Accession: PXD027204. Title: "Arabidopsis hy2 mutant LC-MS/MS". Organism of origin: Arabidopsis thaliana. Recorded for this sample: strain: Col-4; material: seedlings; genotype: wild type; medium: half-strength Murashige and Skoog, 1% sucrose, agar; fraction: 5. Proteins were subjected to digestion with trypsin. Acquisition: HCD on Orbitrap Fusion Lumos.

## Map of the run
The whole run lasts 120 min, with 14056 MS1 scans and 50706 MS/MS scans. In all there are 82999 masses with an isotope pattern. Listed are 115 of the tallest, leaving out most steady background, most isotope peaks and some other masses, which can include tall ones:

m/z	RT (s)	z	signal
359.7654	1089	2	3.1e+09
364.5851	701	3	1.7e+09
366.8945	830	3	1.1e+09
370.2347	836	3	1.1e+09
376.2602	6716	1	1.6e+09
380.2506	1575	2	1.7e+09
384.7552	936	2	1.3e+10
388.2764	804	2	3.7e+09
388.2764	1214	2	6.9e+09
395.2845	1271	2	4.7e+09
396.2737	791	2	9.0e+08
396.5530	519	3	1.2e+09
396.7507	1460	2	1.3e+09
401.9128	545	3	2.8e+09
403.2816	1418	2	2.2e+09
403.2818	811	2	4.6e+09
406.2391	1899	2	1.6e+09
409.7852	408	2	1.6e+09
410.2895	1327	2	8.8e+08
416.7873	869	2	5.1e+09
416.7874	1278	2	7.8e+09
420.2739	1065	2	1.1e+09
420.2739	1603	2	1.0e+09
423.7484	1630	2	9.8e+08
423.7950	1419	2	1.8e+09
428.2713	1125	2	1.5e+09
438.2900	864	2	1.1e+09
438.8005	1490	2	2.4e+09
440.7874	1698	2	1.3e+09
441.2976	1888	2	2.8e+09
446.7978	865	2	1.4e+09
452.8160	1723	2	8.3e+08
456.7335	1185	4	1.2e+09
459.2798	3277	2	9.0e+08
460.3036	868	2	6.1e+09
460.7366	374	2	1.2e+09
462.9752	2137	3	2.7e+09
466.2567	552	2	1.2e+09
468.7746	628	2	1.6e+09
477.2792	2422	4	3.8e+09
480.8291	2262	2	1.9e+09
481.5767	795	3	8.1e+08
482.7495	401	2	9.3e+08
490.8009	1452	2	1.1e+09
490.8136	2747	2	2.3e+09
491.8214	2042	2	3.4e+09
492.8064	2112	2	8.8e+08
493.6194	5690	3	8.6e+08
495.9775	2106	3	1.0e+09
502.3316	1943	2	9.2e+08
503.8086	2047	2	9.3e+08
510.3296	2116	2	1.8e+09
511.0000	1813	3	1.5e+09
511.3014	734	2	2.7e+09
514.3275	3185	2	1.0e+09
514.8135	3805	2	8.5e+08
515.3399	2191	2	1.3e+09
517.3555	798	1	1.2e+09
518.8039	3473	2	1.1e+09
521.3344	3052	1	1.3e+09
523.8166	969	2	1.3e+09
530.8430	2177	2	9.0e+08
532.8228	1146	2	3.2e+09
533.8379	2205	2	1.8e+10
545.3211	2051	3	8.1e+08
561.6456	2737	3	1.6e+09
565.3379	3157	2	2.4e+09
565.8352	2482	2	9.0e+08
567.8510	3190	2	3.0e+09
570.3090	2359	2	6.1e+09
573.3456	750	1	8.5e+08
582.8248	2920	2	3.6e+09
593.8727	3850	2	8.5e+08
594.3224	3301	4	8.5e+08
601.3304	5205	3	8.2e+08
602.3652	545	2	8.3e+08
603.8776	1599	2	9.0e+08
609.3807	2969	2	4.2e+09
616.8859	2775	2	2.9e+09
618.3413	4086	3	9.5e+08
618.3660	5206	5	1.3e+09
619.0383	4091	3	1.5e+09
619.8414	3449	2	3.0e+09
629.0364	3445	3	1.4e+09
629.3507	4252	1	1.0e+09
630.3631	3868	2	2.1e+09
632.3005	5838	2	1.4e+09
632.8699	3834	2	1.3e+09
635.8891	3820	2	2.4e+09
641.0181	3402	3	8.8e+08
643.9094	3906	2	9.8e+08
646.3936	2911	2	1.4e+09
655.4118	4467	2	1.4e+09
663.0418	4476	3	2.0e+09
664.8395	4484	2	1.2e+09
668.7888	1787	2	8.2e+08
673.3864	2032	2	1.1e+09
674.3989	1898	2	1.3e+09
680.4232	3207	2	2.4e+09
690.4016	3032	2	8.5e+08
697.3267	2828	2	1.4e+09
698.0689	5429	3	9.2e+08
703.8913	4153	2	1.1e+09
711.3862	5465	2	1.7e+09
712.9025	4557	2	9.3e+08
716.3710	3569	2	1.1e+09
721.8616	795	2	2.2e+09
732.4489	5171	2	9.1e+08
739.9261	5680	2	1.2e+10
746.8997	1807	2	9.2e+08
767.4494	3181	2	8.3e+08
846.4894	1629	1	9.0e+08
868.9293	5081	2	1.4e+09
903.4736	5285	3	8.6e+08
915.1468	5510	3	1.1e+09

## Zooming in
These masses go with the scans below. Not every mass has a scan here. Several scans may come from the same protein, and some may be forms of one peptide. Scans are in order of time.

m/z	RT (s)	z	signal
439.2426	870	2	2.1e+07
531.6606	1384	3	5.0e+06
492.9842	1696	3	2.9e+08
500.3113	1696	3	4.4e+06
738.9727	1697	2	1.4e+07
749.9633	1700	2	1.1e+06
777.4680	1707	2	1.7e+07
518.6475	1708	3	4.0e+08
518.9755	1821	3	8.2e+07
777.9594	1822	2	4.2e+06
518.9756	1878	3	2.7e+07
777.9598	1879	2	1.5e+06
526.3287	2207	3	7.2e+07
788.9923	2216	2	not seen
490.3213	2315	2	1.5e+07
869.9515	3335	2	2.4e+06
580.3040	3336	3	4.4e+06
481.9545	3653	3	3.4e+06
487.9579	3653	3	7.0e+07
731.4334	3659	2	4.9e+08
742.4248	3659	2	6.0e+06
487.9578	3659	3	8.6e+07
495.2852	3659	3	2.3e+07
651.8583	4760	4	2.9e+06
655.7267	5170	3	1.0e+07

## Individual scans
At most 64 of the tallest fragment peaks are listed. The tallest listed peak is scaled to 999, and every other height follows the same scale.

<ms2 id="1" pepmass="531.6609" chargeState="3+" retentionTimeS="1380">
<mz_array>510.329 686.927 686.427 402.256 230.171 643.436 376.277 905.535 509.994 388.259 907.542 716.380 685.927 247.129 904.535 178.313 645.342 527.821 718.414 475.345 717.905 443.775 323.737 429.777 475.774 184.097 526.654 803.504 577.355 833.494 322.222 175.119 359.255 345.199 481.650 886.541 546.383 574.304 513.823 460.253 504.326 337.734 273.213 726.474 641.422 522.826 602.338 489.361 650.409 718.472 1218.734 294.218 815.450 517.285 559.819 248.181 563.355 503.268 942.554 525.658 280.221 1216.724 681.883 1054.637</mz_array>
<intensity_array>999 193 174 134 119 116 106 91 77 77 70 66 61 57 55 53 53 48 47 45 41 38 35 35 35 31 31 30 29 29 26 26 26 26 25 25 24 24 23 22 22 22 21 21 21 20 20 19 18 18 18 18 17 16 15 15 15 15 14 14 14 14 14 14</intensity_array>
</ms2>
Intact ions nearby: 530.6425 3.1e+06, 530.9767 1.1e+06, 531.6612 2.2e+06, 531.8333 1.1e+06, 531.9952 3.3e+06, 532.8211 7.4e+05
Fragment ions:
y1 +K(tmt)	376.277
y2 +V	475.345
y3 +A	546.383
y4 +P	643.436
y4²⁺	322.222
b1²⁺ +(tmt)-K(tmt)	294.218
b2²⁺ +S	337.734
b3 +E	803.504
b3²⁺	402.256
b4²⁺ +M(ox)	475.774
b6²⁺ +PA	559.819
y5-CH4SO	726.474
y7-CH4SO	942.554
b4-CH4SO	886.541
b6-CH4SO	1054.637
prec-CH4SO³⁺	510.329
prec-H2O³⁺	525.658
whole tag	230.171
Best match: (tmt)-K(tmt)SEM(ox)PAVK(tmt)
Conf.: almost certain
Other possibilities: none found

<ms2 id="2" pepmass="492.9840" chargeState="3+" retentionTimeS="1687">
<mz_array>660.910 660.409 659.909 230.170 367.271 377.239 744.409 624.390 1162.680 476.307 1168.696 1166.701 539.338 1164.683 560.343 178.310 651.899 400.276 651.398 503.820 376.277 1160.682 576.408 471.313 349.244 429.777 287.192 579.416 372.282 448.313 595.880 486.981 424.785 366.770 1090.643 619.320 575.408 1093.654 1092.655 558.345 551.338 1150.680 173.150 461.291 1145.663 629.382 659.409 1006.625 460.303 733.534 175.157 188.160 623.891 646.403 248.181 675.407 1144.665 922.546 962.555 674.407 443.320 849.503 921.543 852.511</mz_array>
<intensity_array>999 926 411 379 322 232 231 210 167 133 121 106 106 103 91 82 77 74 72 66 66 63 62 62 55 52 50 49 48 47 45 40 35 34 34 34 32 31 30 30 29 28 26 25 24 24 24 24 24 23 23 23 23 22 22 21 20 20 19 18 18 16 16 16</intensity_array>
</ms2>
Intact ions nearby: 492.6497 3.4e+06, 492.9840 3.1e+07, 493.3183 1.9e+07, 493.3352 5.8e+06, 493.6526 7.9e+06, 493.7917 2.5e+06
Fragment ions:
y1 +K(tmt)	376.277
y2 +K(tmt)	733.534
y2²⁺	367.271
y3²⁺ +D	424.785
y4²⁺ +A	460.303
y5 +S	1006.625
y5²⁺	503.820
y6²⁺ +A	539.338
y7²⁺ +L	595.880
b1 +(tmt)-G	287.192
b2 +L	400.276
b3 +A	471.313
b4 +S	558.345
b5 +A	629.382
b6 +D	744.409
b7²⁺ +K(tmt)	551.338
a2	372.282
a3	443.320
prec-H2O³⁺	486.981
whole tag	230.170
Best match: (tmt)-GLASADK(tmt)K(tmt)
Conf.: almost certain
Other possibilities: none found

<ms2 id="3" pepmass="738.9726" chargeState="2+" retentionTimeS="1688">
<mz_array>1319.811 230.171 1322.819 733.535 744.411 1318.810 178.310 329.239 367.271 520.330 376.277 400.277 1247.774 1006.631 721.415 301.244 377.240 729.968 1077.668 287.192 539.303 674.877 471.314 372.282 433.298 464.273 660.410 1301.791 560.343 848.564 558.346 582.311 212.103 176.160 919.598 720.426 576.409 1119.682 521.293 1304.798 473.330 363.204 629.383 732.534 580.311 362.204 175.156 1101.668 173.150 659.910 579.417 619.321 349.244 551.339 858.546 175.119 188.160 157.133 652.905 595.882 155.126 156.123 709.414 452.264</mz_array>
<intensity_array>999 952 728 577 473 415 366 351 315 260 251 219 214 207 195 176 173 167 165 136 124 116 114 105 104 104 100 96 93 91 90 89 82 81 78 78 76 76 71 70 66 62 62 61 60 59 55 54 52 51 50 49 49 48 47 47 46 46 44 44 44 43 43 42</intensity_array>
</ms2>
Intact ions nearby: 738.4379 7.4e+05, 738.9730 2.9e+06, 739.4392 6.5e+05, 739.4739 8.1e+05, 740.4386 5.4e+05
The same neutral mass as scan 2, at another charge and at about the same time. Shared peaks include that scan's b4, b5, b6, b7²⁺, y1, y2, y5 and y7²⁺.
Fragment ions:
y1 +K(tmt)	376.277
y2 +K(tmt)	733.535
y3 +D	848.564
y4 +A	919.598
y5 +S	1006.631
y6 +A	1077.668
y7²⁺ +L	595.882
b1 +(tmt)-G	287.192
b2 +L	400.277
b3 +A	471.314
b4 +S	558.346
b5 +A	629.383
b6 +D	744.411
b7 +K(tmt)	1101.668
b7²⁺	551.339
a2	372.282
prec-H2O²⁺	729.968
whole tag	230.171
Best match: (tmt)-GLASADK(tmt)K(tmt)
Conf.: almost certain
Other possibilities: none found

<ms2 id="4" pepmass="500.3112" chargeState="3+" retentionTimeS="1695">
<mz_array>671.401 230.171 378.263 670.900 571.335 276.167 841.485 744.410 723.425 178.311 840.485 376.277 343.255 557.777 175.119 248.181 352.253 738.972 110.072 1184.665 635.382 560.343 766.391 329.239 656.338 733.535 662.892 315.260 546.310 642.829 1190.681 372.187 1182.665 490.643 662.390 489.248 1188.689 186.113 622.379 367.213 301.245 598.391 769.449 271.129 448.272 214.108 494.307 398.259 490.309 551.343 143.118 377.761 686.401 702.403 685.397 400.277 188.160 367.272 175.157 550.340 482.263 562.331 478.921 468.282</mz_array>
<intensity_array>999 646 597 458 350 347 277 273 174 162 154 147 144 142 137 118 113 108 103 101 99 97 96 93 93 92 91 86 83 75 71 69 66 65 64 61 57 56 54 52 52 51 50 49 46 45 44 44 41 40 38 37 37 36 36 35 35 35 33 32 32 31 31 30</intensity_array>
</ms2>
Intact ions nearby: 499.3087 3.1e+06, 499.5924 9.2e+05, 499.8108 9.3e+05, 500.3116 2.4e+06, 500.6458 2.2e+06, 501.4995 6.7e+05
Fragment ions: -
Best match: no confident match

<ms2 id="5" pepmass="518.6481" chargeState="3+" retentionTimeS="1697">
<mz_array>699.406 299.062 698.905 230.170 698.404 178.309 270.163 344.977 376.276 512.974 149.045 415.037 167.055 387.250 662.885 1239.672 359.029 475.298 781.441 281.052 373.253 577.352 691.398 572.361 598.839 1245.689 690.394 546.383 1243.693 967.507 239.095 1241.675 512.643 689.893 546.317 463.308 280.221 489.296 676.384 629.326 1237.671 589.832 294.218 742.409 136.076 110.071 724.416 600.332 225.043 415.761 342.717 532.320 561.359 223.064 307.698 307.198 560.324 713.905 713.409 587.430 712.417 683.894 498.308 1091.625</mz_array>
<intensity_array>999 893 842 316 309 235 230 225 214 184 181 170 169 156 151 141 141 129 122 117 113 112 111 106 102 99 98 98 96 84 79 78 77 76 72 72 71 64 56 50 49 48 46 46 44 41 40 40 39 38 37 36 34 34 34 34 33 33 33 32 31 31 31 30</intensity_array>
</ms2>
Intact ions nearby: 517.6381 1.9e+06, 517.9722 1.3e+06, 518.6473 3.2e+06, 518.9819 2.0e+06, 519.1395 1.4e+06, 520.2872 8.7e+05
Fragment ions:
y1 +K(tmt)	376.276
y2 +S	463.308
y3 +N	577.352
y4 +F	724.416
y5 +G	781.441
y7 +GE	967.507
b1 +(tmt)-K(tmt)	587.430
b1²⁺	294.218
b3²⁺ +GE	387.250
b4²⁺ +G	415.761
b5²⁺ +F	489.296
b6 +N	1091.625
b6²⁺	546.317
b7²⁺ +S	589.832
y3-NH3	560.324
prec-H2O³⁺	512.643
prec-NH3³⁺	512.974
whole tag	230.170
Best match: (tmt)-K(tmt)GEGFNSK(tmt)
Conf.: almost certain
Other possibilities: none found

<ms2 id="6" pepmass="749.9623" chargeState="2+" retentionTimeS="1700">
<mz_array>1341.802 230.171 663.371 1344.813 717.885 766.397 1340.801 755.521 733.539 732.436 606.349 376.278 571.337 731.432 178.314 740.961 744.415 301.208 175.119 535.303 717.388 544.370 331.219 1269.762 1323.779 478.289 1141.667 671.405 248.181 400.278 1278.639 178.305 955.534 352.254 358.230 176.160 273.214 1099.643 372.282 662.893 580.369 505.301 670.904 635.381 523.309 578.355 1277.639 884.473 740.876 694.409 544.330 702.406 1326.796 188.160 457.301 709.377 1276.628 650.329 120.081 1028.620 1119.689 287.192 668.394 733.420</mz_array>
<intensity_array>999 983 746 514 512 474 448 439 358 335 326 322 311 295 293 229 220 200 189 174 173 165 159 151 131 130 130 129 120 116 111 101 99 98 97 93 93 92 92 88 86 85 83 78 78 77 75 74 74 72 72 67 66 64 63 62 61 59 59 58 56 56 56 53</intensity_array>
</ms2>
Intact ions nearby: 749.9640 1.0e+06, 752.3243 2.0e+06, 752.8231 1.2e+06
Fragment ions:
y1 +K(tmt)	376.278
y2 +K(tmt)	733.539
y5 +SAD(na)	1028.620
y6 +A	1099.643
b1 +(tmt)-G	287.192
b2 +L	400.278
b6	766.397
a2	372.282
prec-H2O²⁺	740.961
whole tag	230.171
Best match: (tmt)-GLASADK(tmt)K(tmt), carrying a sodium ion in place of a proton (+21.982 Da) at an undetermined site
Conf.: about even
Other possibilities: none found

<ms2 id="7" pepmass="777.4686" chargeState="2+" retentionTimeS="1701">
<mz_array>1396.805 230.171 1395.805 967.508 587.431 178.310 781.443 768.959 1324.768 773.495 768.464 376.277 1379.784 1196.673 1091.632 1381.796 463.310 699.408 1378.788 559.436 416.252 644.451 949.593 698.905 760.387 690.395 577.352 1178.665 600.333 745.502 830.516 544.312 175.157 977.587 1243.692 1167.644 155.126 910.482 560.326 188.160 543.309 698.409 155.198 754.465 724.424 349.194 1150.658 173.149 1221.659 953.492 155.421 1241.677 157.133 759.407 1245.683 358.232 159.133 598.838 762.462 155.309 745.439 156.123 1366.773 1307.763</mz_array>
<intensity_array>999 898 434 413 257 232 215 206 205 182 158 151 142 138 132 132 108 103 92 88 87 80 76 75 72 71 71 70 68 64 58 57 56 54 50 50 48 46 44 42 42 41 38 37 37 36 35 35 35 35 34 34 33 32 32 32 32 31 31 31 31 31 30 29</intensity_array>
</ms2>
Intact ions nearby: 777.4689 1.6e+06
The same neutral mass as scan 5, in a different charge state and at about the same time. The peaks in common include that scan's b1, b6, y1, y2, y3, y4, y5 and y7.
Fragment ions:
y1 +K(tmt)	376.277
y2 +S	463.310
y3 +N	577.352
y4 +F	724.424
y5 +G	781.443
y6 +E	910.482
y7 +G	967.508
b1 +(tmt)-K(tmt)	587.431
b2 +G	644.451
b3 +E	773.495
b4 +G	830.516
b5 +F	977.587
b6 +N	1091.632
b7 +S	1178.665
y3-NH3	560.326
a1	559.436
a3	745.502
a5	949.593
prec-H2O²⁺	768.464
prec-NH3²⁺	768.959
whole tag	230.171
Best match: (tmt)-K(tmt)GEGFNSK(tmt)
Conf.: almost certain
Other possibilities: none found

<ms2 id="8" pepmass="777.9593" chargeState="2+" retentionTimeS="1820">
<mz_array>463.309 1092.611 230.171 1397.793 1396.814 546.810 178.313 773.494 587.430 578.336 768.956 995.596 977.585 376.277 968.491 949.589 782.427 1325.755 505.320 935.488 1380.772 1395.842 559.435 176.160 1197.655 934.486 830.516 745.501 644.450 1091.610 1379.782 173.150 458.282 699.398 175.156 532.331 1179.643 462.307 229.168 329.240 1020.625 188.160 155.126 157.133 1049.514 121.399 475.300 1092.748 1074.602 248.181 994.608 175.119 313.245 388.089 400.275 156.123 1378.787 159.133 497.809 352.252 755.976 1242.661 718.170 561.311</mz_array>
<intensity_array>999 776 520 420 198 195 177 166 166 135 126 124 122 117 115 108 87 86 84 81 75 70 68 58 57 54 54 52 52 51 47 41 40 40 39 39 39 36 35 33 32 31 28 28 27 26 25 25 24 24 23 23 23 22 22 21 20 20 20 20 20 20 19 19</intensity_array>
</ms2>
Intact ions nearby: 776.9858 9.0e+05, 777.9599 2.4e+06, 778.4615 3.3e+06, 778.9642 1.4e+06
Compared with scan 7, the neutral mass is about 0.98 Da heavier. Recurring here: scan 7's b1, b2, b3, b4, b5, y1 and y2. Shifted by that mass: that scan's b6 to 1092.611, b7 to 1179.643, y3 to 578.336, y5 to 782.427, y7 to 968.491.
Fragment ions:
y1 +K(tmt)	376.277
y2 +S	463.309
y3 +N(deam)	578.336
y5 +GF	782.427
y7 +GE	968.491
b1 +(tmt)-K(tmt)	587.430
b2 +G	644.450
b3 +E	773.494
b4 +G	830.516
b5 +F	977.585
b6 +N(deam)	1092.611
b6²⁺	546.810
b7 +S	1179.643
y3-NH3	561.311
b6-H2O	1074.602
a1	559.435
a3	745.501
a5	949.589
prec-H2O²⁺	768.956
whole tag	230.171
Best match: (tmt)-K(tmt)GEGFN(deam)SK(tmt)
Conf.: almost certain
Other possibilities: none found

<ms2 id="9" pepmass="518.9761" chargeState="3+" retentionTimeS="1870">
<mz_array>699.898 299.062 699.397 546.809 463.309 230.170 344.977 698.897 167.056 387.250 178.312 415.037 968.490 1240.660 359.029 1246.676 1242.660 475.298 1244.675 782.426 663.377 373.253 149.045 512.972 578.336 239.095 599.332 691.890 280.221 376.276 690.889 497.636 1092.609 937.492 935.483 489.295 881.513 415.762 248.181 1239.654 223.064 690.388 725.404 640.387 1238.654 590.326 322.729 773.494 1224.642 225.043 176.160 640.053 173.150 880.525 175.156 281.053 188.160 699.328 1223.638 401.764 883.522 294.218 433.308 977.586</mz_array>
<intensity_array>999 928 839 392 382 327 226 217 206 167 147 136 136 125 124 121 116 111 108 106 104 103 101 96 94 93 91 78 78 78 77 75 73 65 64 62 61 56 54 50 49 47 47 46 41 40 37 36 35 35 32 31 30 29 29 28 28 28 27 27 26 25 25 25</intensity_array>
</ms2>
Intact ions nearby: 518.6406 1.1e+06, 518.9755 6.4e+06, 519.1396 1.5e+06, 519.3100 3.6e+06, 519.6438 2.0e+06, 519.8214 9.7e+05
Same neutral mass as scan 8, in a different charge state. Shared peaks include scan 8's b5, b6, b6²⁺, y1, y2, y3, y5 and y7.
Fragment ions:
y1 +K(tmt)	376.276
y2 +S	463.309
y3 +N(deam)	578.336
y4 +F	725.404
y5 +G	782.426
y7 +GE	968.490
b1²⁺ +(tmt)-K(tmt)	294.218
b2²⁺ +G	322.729
b3 +E	773.494
b3²⁺	387.250
b4²⁺ +G	415.762
b5 +F	977.586
b5²⁺	489.295
b6 +N(deam)	1092.609
b6²⁺	546.809
b7²⁺ +S	590.326
prec-H2O³⁺	512.972
whole tag	230.170
Best match: (tmt)-K(tmt)GEGFN(deam)SK(tmt)
Conf.: almost certain
Other possibilities: none found

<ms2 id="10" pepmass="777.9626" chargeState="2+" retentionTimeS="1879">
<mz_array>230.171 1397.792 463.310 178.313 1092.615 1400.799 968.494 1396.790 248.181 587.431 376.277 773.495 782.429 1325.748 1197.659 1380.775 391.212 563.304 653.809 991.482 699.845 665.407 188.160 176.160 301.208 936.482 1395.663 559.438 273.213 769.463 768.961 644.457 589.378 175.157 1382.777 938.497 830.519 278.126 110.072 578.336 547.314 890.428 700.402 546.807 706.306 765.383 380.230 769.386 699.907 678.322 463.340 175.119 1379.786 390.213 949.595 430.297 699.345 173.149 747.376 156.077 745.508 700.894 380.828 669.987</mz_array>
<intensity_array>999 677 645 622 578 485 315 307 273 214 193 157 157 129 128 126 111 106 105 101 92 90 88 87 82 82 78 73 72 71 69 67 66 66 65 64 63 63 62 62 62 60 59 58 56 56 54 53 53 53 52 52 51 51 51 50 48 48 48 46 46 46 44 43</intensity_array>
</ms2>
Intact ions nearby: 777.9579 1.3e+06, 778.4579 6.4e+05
Same neutral mass as scan 9, in a different charge state and at about the same time. Recurring here: scan 9's b3, b6, b6²⁺, y1, y2, y3, y5 and y7.
Fragment ions:
y1 +K(tmt)	376.277
y2 +S	463.310
y3 +N(deam)	578.336
y5 +GF	782.429
y7 +GE	968.494
b1 +(tmt)-K(tmt)	587.431
b2 +G	644.457
b3 +E	773.495
b4 +G	830.519
b6 +FN(deam)	1092.615
b6²⁺	546.807
a1	559.438
a3	745.508
prec-H2O²⁺	768.961
whole tag	230.171
b6²⁺ isotope	547.314
prec-H2O²⁺ isotope	769.463
Best match: (tmt)-K(tmt)GEGFN(deam)SK(tmt)
Conf.: almost certain
Other possibilities: none found

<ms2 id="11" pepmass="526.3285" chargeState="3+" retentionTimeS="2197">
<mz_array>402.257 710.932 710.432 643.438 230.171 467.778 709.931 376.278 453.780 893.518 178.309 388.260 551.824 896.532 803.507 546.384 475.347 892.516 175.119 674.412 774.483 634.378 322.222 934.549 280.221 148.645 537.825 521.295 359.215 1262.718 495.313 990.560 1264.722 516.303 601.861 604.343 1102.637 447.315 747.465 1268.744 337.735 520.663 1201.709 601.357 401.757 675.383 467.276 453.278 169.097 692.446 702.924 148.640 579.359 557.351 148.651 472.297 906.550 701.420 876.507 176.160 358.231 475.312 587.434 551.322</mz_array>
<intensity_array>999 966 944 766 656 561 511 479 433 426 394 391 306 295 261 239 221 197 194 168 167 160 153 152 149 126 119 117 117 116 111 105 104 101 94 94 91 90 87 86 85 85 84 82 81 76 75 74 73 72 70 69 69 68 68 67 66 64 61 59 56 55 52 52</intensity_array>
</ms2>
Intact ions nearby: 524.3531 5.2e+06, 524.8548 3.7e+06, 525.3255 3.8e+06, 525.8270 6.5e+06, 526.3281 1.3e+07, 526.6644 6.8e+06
Compared with scan 1, the neutral mass is about 16.00 Da lighter. The peaks in common include that scan's b2²⁺, b3, b3²⁺, y1, y2, y3, y4 and y4²⁺. Shifted by that mass, divided by the ion's charge: scan 1's b4²⁺ to 467.778, b6²⁺ to 551.824.
Fragment ions:
y1 +K(tmt)	376.278
y2 +V	475.347
y3 +A	546.384
y4 +P	643.438
y4²⁺	322.222
y5 +M	774.483
y7 +SE	990.560
b1 +(tmt)-K(tmt)	587.434
b2²⁺ +S	337.735
b3 +E	803.507
b3²⁺	402.257
b4 +M	934.549
b4²⁺	467.778
b5²⁺ +P	516.303
b6 +A	1102.637
b6²⁺	551.824
b7 +V	1201.709
b7²⁺	601.357
a4	906.550
whole tag	230.171
b7²⁺ isotope	601.861
Best match: (tmt)-K(tmt)SEMPAVK(tmt)
Conf.: almost certain
Other possibilities: none found

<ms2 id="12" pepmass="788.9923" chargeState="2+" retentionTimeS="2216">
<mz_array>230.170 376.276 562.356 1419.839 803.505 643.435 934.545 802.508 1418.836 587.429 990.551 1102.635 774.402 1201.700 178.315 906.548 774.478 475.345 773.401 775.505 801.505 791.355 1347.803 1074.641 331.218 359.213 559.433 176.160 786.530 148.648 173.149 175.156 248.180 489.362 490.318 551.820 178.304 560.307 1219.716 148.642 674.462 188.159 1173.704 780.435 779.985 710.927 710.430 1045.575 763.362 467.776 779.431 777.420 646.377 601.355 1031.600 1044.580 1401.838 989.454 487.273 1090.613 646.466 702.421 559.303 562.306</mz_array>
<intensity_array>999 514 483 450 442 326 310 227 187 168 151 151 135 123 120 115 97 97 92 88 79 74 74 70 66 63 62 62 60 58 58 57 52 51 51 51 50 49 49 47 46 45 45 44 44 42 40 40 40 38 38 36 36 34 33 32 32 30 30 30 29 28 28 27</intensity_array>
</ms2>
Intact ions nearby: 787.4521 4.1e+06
Same neutral mass as scan 11, at another charge and at about the same time. The peaks in common include scan 11's b6²⁺, b7, b7²⁺, y1, y2, y4, y5 and y7.
Fragment ions:
y1 +K(tmt)	376.276
y2 +V	475.345
y4 +PA	643.435
y5 +M	774.478
y7 +SE	990.551
b1 +(tmt)-K(tmt)	587.429
b2 +S	674.462
b3 +E	803.505
b4 +M	934.545
b4²⁺	467.776
b5 +P	1031.600
b6 +A	1102.635
b6²⁺	551.820
b7 +V	1201.700
b7²⁺	601.355
a1	559.433
a2	646.466
a3	775.505
a4	906.548
a6	1074.641
a7	1173.704
prec-H2O²⁺	779.985
whole tag	230.170
Best match: (tmt)-K(tmt)SEMPAVK(tmt)
Conf.: almost certain
Other possibilities: none found

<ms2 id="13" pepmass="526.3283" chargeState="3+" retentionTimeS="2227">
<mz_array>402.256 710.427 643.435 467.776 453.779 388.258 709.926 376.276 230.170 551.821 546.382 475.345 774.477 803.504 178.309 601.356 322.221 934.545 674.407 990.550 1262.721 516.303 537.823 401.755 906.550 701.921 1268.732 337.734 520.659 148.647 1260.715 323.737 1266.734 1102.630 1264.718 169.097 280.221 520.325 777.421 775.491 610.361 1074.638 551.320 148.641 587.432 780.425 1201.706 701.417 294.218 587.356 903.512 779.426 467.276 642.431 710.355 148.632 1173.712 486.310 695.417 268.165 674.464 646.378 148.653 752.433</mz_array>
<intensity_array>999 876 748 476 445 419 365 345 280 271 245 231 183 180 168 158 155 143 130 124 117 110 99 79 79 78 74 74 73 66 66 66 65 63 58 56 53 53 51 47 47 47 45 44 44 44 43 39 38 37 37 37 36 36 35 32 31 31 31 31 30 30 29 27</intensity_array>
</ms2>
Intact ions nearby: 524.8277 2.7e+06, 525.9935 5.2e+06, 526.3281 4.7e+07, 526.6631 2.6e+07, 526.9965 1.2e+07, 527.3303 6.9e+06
The same precursor as scan 11. Shared peaks include scan 11's b7²⁺, y1, y2, y3, y4, y4²⁺, y5 and y7.
Fragment ions:
y1 +K(tmt)	376.276
y2 +V	475.345
y3 +A	546.382
y4 +P	643.435
y4²⁺	322.221
y5 +M	774.477
y6 +E	903.512
y7 +S	990.550
b1 +(tmt)-K(tmt)	587.432
b1²⁺	294.218
b2 +S	674.464
b2²⁺	337.734
b3 +E	803.504
b3²⁺	402.256
b4 +M	934.545
b4²⁺	467.776
b5²⁺ +P	516.303
b6 +A	1102.630
b6²⁺	551.821
b7 +V	1201.706
b7²⁺	601.356
a4	906.550
a6	1074.638
a7	1173.712
prec-H2O³⁺	520.325
internal PA	169.097
internal PAV	268.165
whole tag	230.170
prec-H2O³⁺ isotope	520.659
Best match: (tmt)-K(tmt)SEMPAVK(tmt)
Conf.: almost certain
Other possibilities: none found

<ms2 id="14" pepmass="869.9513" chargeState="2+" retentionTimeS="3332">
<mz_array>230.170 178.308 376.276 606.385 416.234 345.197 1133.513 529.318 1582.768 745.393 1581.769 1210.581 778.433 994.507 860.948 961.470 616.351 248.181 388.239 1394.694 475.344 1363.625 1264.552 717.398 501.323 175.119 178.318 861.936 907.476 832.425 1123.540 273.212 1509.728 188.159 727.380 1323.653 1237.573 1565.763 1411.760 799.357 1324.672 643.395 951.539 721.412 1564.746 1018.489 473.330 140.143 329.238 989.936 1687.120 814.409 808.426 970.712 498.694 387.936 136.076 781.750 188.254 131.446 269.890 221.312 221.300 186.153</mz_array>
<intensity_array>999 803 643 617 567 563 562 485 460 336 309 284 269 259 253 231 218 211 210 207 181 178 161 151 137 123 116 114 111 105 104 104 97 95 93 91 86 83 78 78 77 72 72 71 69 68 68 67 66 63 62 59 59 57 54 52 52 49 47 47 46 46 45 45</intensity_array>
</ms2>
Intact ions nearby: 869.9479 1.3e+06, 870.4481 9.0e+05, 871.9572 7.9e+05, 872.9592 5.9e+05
Fragment ions:
y1 +K(tmt)	376.276
y2 +V	475.344
y3 +M	606.385
y4 +D	721.412
y5 +G	778.433
y6 +E	907.476
y7 +S	994.507
y8 +E	1123.540
y9 +S	1210.581
y11 +AL	1394.694
b1 +(tmt)-N(deam)	345.197
b2 +A	416.234
b3 +L	529.318
b4 +S	616.351
b5 +E	745.393
b6 +S	832.425
b7 +E	961.470
b8 +G	1018.489
b9 +D	1133.513
b10 +M	1264.552
b11 +V	1363.625
b5-H2O	727.380
b6-H2O	814.409
a2	388.239
a3	501.323
a5	717.398
prec-H2O²⁺	860.948
whole tag	230.170
Best match: (tmt)-N(deam)ALSESEGDMVK(tmt)
Conf.: almost certain
Other possibilities: none found

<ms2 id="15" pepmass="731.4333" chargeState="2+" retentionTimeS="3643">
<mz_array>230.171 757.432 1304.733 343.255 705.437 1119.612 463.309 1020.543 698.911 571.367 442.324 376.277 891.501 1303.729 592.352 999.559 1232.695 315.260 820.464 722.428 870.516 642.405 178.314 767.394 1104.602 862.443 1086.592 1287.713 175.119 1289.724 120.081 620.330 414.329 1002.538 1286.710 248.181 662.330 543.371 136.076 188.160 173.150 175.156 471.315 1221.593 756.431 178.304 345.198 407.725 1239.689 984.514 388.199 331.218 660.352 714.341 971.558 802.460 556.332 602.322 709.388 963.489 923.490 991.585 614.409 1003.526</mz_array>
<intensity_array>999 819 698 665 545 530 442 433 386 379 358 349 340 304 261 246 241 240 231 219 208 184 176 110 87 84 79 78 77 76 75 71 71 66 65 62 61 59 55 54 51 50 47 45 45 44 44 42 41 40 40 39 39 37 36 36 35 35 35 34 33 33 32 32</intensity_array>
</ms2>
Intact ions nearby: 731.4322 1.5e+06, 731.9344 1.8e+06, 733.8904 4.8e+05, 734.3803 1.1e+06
Fragment ions:
y1 +K(tmt)	376.277
y2 +S	463.309
y3 +E	592.352
y4 +I	705.437
y5 +D	820.464
y6 +A	891.501
y7 +E	1020.543
y8 +V	1119.612
b1 +(tmt)-L	343.255
b2 +V	442.324
b3 +E	571.367
b4 +A	642.405
b5 +D	757.432
b6 +I	870.516
b7 +E	999.559
b8 +S	1086.592
y5-H2O	802.460
y7-H2O	1002.538
y7-NH3	1003.526
a1	315.260
a2	414.329
a3	543.371
a4	614.409
a7	971.558
prec-H2O²⁺	722.428
whole tag	230.171
Best match: (tmt)-LVEADIESK(tmt)
Conf.: almost certain
Other possibilities: none found

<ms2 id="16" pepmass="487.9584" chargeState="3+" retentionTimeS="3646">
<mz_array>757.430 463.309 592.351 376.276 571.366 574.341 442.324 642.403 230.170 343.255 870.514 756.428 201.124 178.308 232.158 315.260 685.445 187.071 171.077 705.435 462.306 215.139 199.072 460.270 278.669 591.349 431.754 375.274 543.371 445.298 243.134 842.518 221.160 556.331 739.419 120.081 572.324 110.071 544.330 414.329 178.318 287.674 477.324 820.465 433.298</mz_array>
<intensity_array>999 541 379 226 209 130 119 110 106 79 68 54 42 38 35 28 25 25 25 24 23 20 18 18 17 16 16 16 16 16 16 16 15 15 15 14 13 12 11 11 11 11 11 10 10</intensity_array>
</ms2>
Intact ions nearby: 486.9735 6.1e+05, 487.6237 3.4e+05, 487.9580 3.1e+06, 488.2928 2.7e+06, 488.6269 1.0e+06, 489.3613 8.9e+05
Same neutral mass as scan 15, at another charge and at about the same time. The peaks in common include scan 15's b4, b5, b6, y1, y2, y3, y4 and y5.
Fragment ions:
y1 +K(tmt)	376.276
y2 +S	463.309
y2²⁺	232.158
y3 +E	592.351
y4 +I	705.435
y5 +D	820.465
b1 +(tmt)-L	343.255
b2 +V	442.324
b3 +E	571.366
b4 +A	642.403
b5 +D	757.430
b6 +I	870.514
y2-H2O	445.298
y3-H2O	574.341
y3-H2O²⁺	287.674
b5-H2O	739.419
a1	315.260
a2	414.329
a3	543.371
a6	842.518
internal AD	187.071
internal IE-CO	215.139
internal IE	243.134
whole tag	230.170
Best match: (tmt)-LVEADIESK(tmt)
Conf.: almost certain
Other possibilities: none found

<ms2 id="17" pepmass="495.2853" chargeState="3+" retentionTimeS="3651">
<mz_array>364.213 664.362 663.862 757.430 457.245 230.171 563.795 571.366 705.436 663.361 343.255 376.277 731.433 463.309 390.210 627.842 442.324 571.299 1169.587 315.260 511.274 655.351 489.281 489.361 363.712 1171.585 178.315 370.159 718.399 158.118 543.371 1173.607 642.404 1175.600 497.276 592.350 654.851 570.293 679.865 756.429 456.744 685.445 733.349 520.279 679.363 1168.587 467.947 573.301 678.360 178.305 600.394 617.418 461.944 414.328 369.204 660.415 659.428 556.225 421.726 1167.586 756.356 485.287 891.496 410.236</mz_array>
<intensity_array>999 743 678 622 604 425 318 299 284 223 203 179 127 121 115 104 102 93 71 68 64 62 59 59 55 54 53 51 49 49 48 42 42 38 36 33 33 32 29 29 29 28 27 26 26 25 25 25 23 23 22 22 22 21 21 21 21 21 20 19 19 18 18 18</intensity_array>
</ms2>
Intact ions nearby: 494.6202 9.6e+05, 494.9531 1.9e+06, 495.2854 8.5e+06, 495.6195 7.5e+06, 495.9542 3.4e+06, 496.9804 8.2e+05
Against scan 16, this peptide measures about 21.98 Da heavier. Recurring here: that scan's b1, b2, b3, b4, b5, y1 and y2.
Fragment ions:
y1 +K(tmt)	376.277
y2 +S	463.309
y4²⁺ +IE(na)	364.213
y5²⁺ +D	421.726
y6²⁺ +A	457.245
y8²⁺ +VE	571.299
b1 +(tmt)-L	343.255
b2 +V	442.324
b3 +E	571.366
b4 +A	642.404
b5 +D	757.430
a1	315.260
a2	414.328
a3	543.371
prec-H2O³⁺	489.281
whole tag	230.171
Best match: (tmt)-LVEADIESK(tmt) with a sodium ion in place of a proton (+21.982 Da); the site is not settled
Conf.: highly likely
Other possibilities: none found

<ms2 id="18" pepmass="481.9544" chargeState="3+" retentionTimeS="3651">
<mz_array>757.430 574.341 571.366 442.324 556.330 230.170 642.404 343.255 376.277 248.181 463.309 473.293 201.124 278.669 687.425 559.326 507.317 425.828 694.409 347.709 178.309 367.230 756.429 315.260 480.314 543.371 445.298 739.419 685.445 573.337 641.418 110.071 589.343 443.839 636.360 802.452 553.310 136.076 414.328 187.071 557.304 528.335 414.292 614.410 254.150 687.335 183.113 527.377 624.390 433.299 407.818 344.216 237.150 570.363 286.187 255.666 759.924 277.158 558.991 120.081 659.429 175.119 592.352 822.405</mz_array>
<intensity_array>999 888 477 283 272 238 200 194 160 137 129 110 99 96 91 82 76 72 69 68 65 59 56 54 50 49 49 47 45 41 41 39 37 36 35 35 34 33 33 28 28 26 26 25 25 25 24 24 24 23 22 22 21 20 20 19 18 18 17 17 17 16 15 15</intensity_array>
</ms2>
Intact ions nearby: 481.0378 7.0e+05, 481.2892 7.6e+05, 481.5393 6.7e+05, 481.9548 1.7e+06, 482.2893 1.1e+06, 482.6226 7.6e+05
Fragment ions: -
Best match: not identified

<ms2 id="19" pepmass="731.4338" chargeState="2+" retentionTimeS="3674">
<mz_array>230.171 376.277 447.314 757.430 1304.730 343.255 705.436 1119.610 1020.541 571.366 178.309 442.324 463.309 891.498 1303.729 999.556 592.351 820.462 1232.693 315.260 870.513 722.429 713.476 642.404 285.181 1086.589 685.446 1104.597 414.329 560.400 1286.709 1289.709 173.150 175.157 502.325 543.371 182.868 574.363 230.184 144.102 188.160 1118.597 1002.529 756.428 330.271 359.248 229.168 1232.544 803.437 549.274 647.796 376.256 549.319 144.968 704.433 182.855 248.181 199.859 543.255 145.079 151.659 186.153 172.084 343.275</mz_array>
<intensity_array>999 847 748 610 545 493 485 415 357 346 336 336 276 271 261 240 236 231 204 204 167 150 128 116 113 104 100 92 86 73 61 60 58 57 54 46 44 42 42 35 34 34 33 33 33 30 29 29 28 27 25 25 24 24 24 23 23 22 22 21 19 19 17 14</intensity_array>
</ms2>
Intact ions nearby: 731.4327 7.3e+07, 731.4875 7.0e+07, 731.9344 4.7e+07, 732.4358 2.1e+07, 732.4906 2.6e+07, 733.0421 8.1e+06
Same neutral mass as scan 16, in a different charge state and at about the same time. Recurring here: scan 16's b4, b5, b6, y1, y2, y3, y4 and y5.
Fragment ions:
y1 +K(tmt)	376.277
y2 +S	463.309
y3 +E	592.351
y4 +I	705.436
y5 +D	820.462
y6 +A	891.498
y7 +E	1020.541
y8 +V	1119.610
b1 +(tmt)-L	343.255
b2 +V	442.324
b3 +E	571.366
b4 +A	642.404
b5 +D	757.430
b6 +I	870.513
b7 +E	999.556
b8 +S	1086.589
y1-NH3	359.248
y5-NH3	803.437
y7-H2O	1002.529
a1	315.260
a2	414.329
a3	543.371
prec-H2O²⁺	722.429
whole tag	230.171
Best match: (tmt)-LVEADIESK(tmt)
Conf.: almost certain
Other possibilities: none found

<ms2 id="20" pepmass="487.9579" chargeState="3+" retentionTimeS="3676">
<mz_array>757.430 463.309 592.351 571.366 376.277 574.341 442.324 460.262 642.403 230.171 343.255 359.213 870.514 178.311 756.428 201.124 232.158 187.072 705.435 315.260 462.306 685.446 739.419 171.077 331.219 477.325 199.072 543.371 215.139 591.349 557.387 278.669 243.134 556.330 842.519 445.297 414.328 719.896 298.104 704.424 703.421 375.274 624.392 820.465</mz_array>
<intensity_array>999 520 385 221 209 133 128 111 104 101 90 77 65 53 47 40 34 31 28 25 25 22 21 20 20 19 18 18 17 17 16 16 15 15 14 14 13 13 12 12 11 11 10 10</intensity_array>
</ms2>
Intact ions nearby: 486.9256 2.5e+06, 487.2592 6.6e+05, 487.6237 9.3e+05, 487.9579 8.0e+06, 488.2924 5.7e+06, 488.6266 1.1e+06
The same neutral mass as scan 15, at another charge. Shared peaks include that scan's b4, b5, b6, y1, y2, y3, y4 and y5.
Fragment ions:
y1 +K(tmt)	376.277
y2 +S	463.309
y2²⁺	232.158
y3 +E	592.351
y4 +I	705.435
y5 +D	820.465
b1 +(tmt)-L	343.255
b2 +V	442.324
b3 +E	571.366
b4 +A	642.403
b5 +D	757.430
b6 +I	870.514
y2-H2O	445.297
y3-H2O	574.341
b4-H2O	624.392
b5-H2O	739.419
a1	315.260
a2	414.328
a3	543.371
a6	842.519
internal AD	187.072
internal IE-CO	215.139
internal IE	243.134
whole tag	230.171
Best match: (tmt)-LVEADIESK(tmt)
Conf.: almost certain
Other possibilities: none found

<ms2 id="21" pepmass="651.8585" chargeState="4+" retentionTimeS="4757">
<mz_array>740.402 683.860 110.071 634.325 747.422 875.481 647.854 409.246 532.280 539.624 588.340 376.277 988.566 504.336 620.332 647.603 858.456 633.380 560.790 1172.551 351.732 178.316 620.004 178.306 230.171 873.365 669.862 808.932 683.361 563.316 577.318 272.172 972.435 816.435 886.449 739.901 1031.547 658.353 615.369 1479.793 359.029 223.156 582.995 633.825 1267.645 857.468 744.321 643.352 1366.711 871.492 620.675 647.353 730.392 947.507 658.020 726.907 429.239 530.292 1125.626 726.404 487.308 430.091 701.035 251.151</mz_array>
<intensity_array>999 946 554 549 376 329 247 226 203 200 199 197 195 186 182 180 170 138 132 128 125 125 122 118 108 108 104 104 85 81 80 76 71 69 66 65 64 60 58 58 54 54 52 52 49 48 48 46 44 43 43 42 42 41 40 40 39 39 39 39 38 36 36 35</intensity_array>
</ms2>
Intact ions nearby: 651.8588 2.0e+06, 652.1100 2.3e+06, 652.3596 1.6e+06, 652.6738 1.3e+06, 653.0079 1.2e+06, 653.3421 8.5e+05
Fragment ions:
y1 +K(tmt)	376.277
y2 +Q	504.336
y3 +E	633.380
y4 +N	747.422
y5 +Q	875.481
y6 +L	988.566
y7 +H	1125.626
y7²⁺	563.316
b2²⁺ +(tmt)-K(tmt)D	351.732
b3²⁺ +D	409.246
b5²⁺ +MD	532.280
b6²⁺ +G	560.790
b7 +F	1267.645
b7²⁺	634.325
b8 +V	1366.711
b8²⁺	683.860
b9 +L	1479.793
b9²⁺	740.402
b10²⁺ +H	808.932
b10³⁺	539.624
b11³⁺ +L	577.318
b12³⁺ +Q	620.004
b13³⁺ +N	658.020
b14³⁺ +E	701.035
y2-NH3	487.308
y3-H2O	615.369
y4-NH3	730.392
y5-H2O	857.468
y5-NH3	858.456
y5-H2O²⁺	429.239
prec-H2O⁴⁺	647.353
prec-NH3⁴⁺	647.603
internal LH-CO	223.156
internal LH	251.151
immonium H	110.071
whole tag	230.171
prec-NH3⁴⁺ isotope	647.854
b13³⁺ isotope	658.353
Best match: (tmt)-K(tmt)DDMDGFVLHLQNEQK(tmt)
Conf.: almost certain
Other possibilities: none found
Probably mixed in: (tmt)-LMNPVSLVENHSAC(cam)R, 3+, precursor 652.67. Ions: b3 588.340, y6 744.321, b6 871.492, y7 873.365, y8 972.435, y10 1172.551

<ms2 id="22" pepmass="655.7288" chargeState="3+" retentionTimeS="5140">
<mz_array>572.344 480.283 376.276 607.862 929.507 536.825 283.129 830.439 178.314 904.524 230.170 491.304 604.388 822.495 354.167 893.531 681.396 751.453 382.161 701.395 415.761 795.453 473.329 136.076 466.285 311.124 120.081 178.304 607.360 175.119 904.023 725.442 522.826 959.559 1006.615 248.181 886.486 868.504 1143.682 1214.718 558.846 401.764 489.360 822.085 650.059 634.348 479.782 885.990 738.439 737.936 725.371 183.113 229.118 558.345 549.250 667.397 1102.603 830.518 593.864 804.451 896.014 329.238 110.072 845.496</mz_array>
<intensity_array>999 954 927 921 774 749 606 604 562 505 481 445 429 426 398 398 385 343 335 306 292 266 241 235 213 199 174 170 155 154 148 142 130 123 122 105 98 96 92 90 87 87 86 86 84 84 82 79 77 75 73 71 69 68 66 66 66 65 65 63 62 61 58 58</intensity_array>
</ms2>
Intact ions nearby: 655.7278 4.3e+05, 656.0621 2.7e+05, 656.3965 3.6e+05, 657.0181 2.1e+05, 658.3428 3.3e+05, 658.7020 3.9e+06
Fragment ions:
y1 +K(tmt)	376.276
y2 +D	491.304
y3 +L	604.388
y4 +F	751.453
y5 +A	822.495
y6 +A	893.531
y7 +I	1006.615
b3 +(tmt)-K(tmt)NE	830.518
b3²⁺	415.761
b4 +E	959.559
b4²⁺	480.283
b5²⁺ +I	536.825
b6 +A	1143.682
b6²⁺	572.344
b7 +A	1214.718
b7²⁺	607.862
b8²⁺ +F	681.396
b9²⁺ +L	737.936
b10²⁺ +D	795.453
internal LD	229.118
immonium F	120.081
whole tag	230.170
b9²⁺ isotope	738.439
Best match: (tmt)-K(tmt)NEEIAAFLDK(tmt)
Conf.: almost certain
Other possibilities: none found

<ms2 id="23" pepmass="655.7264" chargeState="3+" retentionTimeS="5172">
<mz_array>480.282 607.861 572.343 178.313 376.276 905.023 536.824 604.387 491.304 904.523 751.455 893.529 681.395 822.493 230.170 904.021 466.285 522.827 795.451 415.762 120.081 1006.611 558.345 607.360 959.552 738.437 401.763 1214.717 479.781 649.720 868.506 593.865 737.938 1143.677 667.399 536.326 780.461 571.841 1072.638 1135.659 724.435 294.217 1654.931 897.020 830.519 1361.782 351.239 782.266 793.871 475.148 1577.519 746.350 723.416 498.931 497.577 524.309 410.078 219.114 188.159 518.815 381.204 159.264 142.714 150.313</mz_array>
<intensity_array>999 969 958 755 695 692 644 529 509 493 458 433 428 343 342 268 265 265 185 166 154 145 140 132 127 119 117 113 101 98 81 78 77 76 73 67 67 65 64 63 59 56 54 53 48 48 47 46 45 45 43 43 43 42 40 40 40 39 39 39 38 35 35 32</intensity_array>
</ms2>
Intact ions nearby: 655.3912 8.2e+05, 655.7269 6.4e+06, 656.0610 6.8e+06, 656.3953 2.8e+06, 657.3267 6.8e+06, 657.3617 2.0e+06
Same precursor as scan 22. Shared peaks include scan 22's b10²⁺, y1, y2, y3, y4, y5, y6 and y7.
Fragment ions:
y1 +K(tmt)	376.276
y2 +D	491.304
y3 +L	604.387
y4 +F	751.455
y5 +A	822.493
y6 +A	893.529
y7 +I	1006.611
y8 +E	1135.659
b1²⁺ +(tmt)-K(tmt)	294.217
b2²⁺ +N	351.239
b3 +E	830.519
b3²⁺	415.762
b4 +E	959.552
b4²⁺	480.282
b5 +I	1072.638
b5²⁺	536.824
b6 +A	1143.677
b6²⁺	572.343
b7 +A	1214.717
b7²⁺	607.861
b8 +F	1361.782
b8²⁺	681.395
b9²⁺ +L	737.938
b10²⁺ +D	795.451
prec-H2O³⁺	649.720
internal AF	219.114
immonium F	120.081
whole tag	230.170
b9²⁺ isotope	738.437
Best match: (tmt)-K(tmt)NEEIAAFLDK(tmt)
Conf.: almost certain
Other possibilities: none found

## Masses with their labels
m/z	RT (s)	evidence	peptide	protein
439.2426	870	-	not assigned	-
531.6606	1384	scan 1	(tmt)-K(tmt)SEM(ox)PAVK(tmt)	PETs
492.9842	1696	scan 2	(tmt)-GLASADK(tmt)K(tmt)	PETs
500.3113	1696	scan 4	not assigned	-
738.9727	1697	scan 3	(tmt)-GLASADK(tmt)K(tmt)	PETs
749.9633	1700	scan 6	(tmt)-GLASADK(tmt)K(tmt) with a sodium ion in place of a proton (+21.982 Da); the site is not settled (only a guess)	PETs, if the peptide is right
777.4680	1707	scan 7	(tmt)-K(tmt)GEGFNSK(tmt)	PETs
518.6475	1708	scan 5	(tmt)-K(tmt)GEGFNSK(tmt)	PETs
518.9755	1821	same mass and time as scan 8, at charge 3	(tmt)-K(tmt)GEGFN(deam)SK(tmt)	PETs
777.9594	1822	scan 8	(tmt)-K(tmt)GEGFN(deam)SK(tmt)	PETs
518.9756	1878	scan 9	(tmt)-K(tmt)GEGFN(deam)SK(tmt)	PETs
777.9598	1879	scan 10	(tmt)-K(tmt)GEGFN(deam)SK(tmt)	PETs
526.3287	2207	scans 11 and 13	(tmt)-K(tmt)SEMPAVK(tmt)	PETs
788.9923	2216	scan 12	(tmt)-K(tmt)SEMPAVK(tmt)	PETs
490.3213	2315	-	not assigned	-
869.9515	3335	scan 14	(tmt)-N(deam)ALSESEGDMVK(tmt)	PETs
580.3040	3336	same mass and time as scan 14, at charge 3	(tmt)-N(deam)ALSESEGDMVK(tmt)	PETs
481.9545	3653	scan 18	not assigned	-
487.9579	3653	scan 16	(tmt)-LVEADIESK(tmt)	PETs
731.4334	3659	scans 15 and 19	(tmt)-LVEADIESK(tmt)	PETs
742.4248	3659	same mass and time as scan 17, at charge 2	(tmt)-LVEADIESK(tmt) with a sodium ion in place of a proton (+21.982 Da); the site is not settled	PETs
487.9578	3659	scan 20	(tmt)-LVEADIESK(tmt)	PETs
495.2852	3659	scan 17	(tmt)-LVEADIESK(tmt) with a sodium ion in place of a proton (+21.982 Da) (unlocalised)	PETs
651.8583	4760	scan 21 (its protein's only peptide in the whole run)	(tmt)-K(tmt)DDMDGFVLHLQNEQK(tmt)	DNA polymerase alpha subunit B (Q9FXC8) (rests on one peptide)
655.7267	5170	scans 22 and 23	(tmt)-K(tmt)NEEIAAFLDK(tmt)	PETs

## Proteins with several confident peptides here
- Scans 1, 2, 3, 5, 7, 8, 9, 10, 11, 12, 13, 14, 15, 16, 17, 19, 20, 22 and 23: 6 peptides of Polyprotein of EF-Ts, chloroplastic (PETs, Q9SZD6). These scans cover residues 122-129, 190-198, 237-244, 347-357, 540-551 and 560-567 of its 953 residues. Scan 6 may belong here too.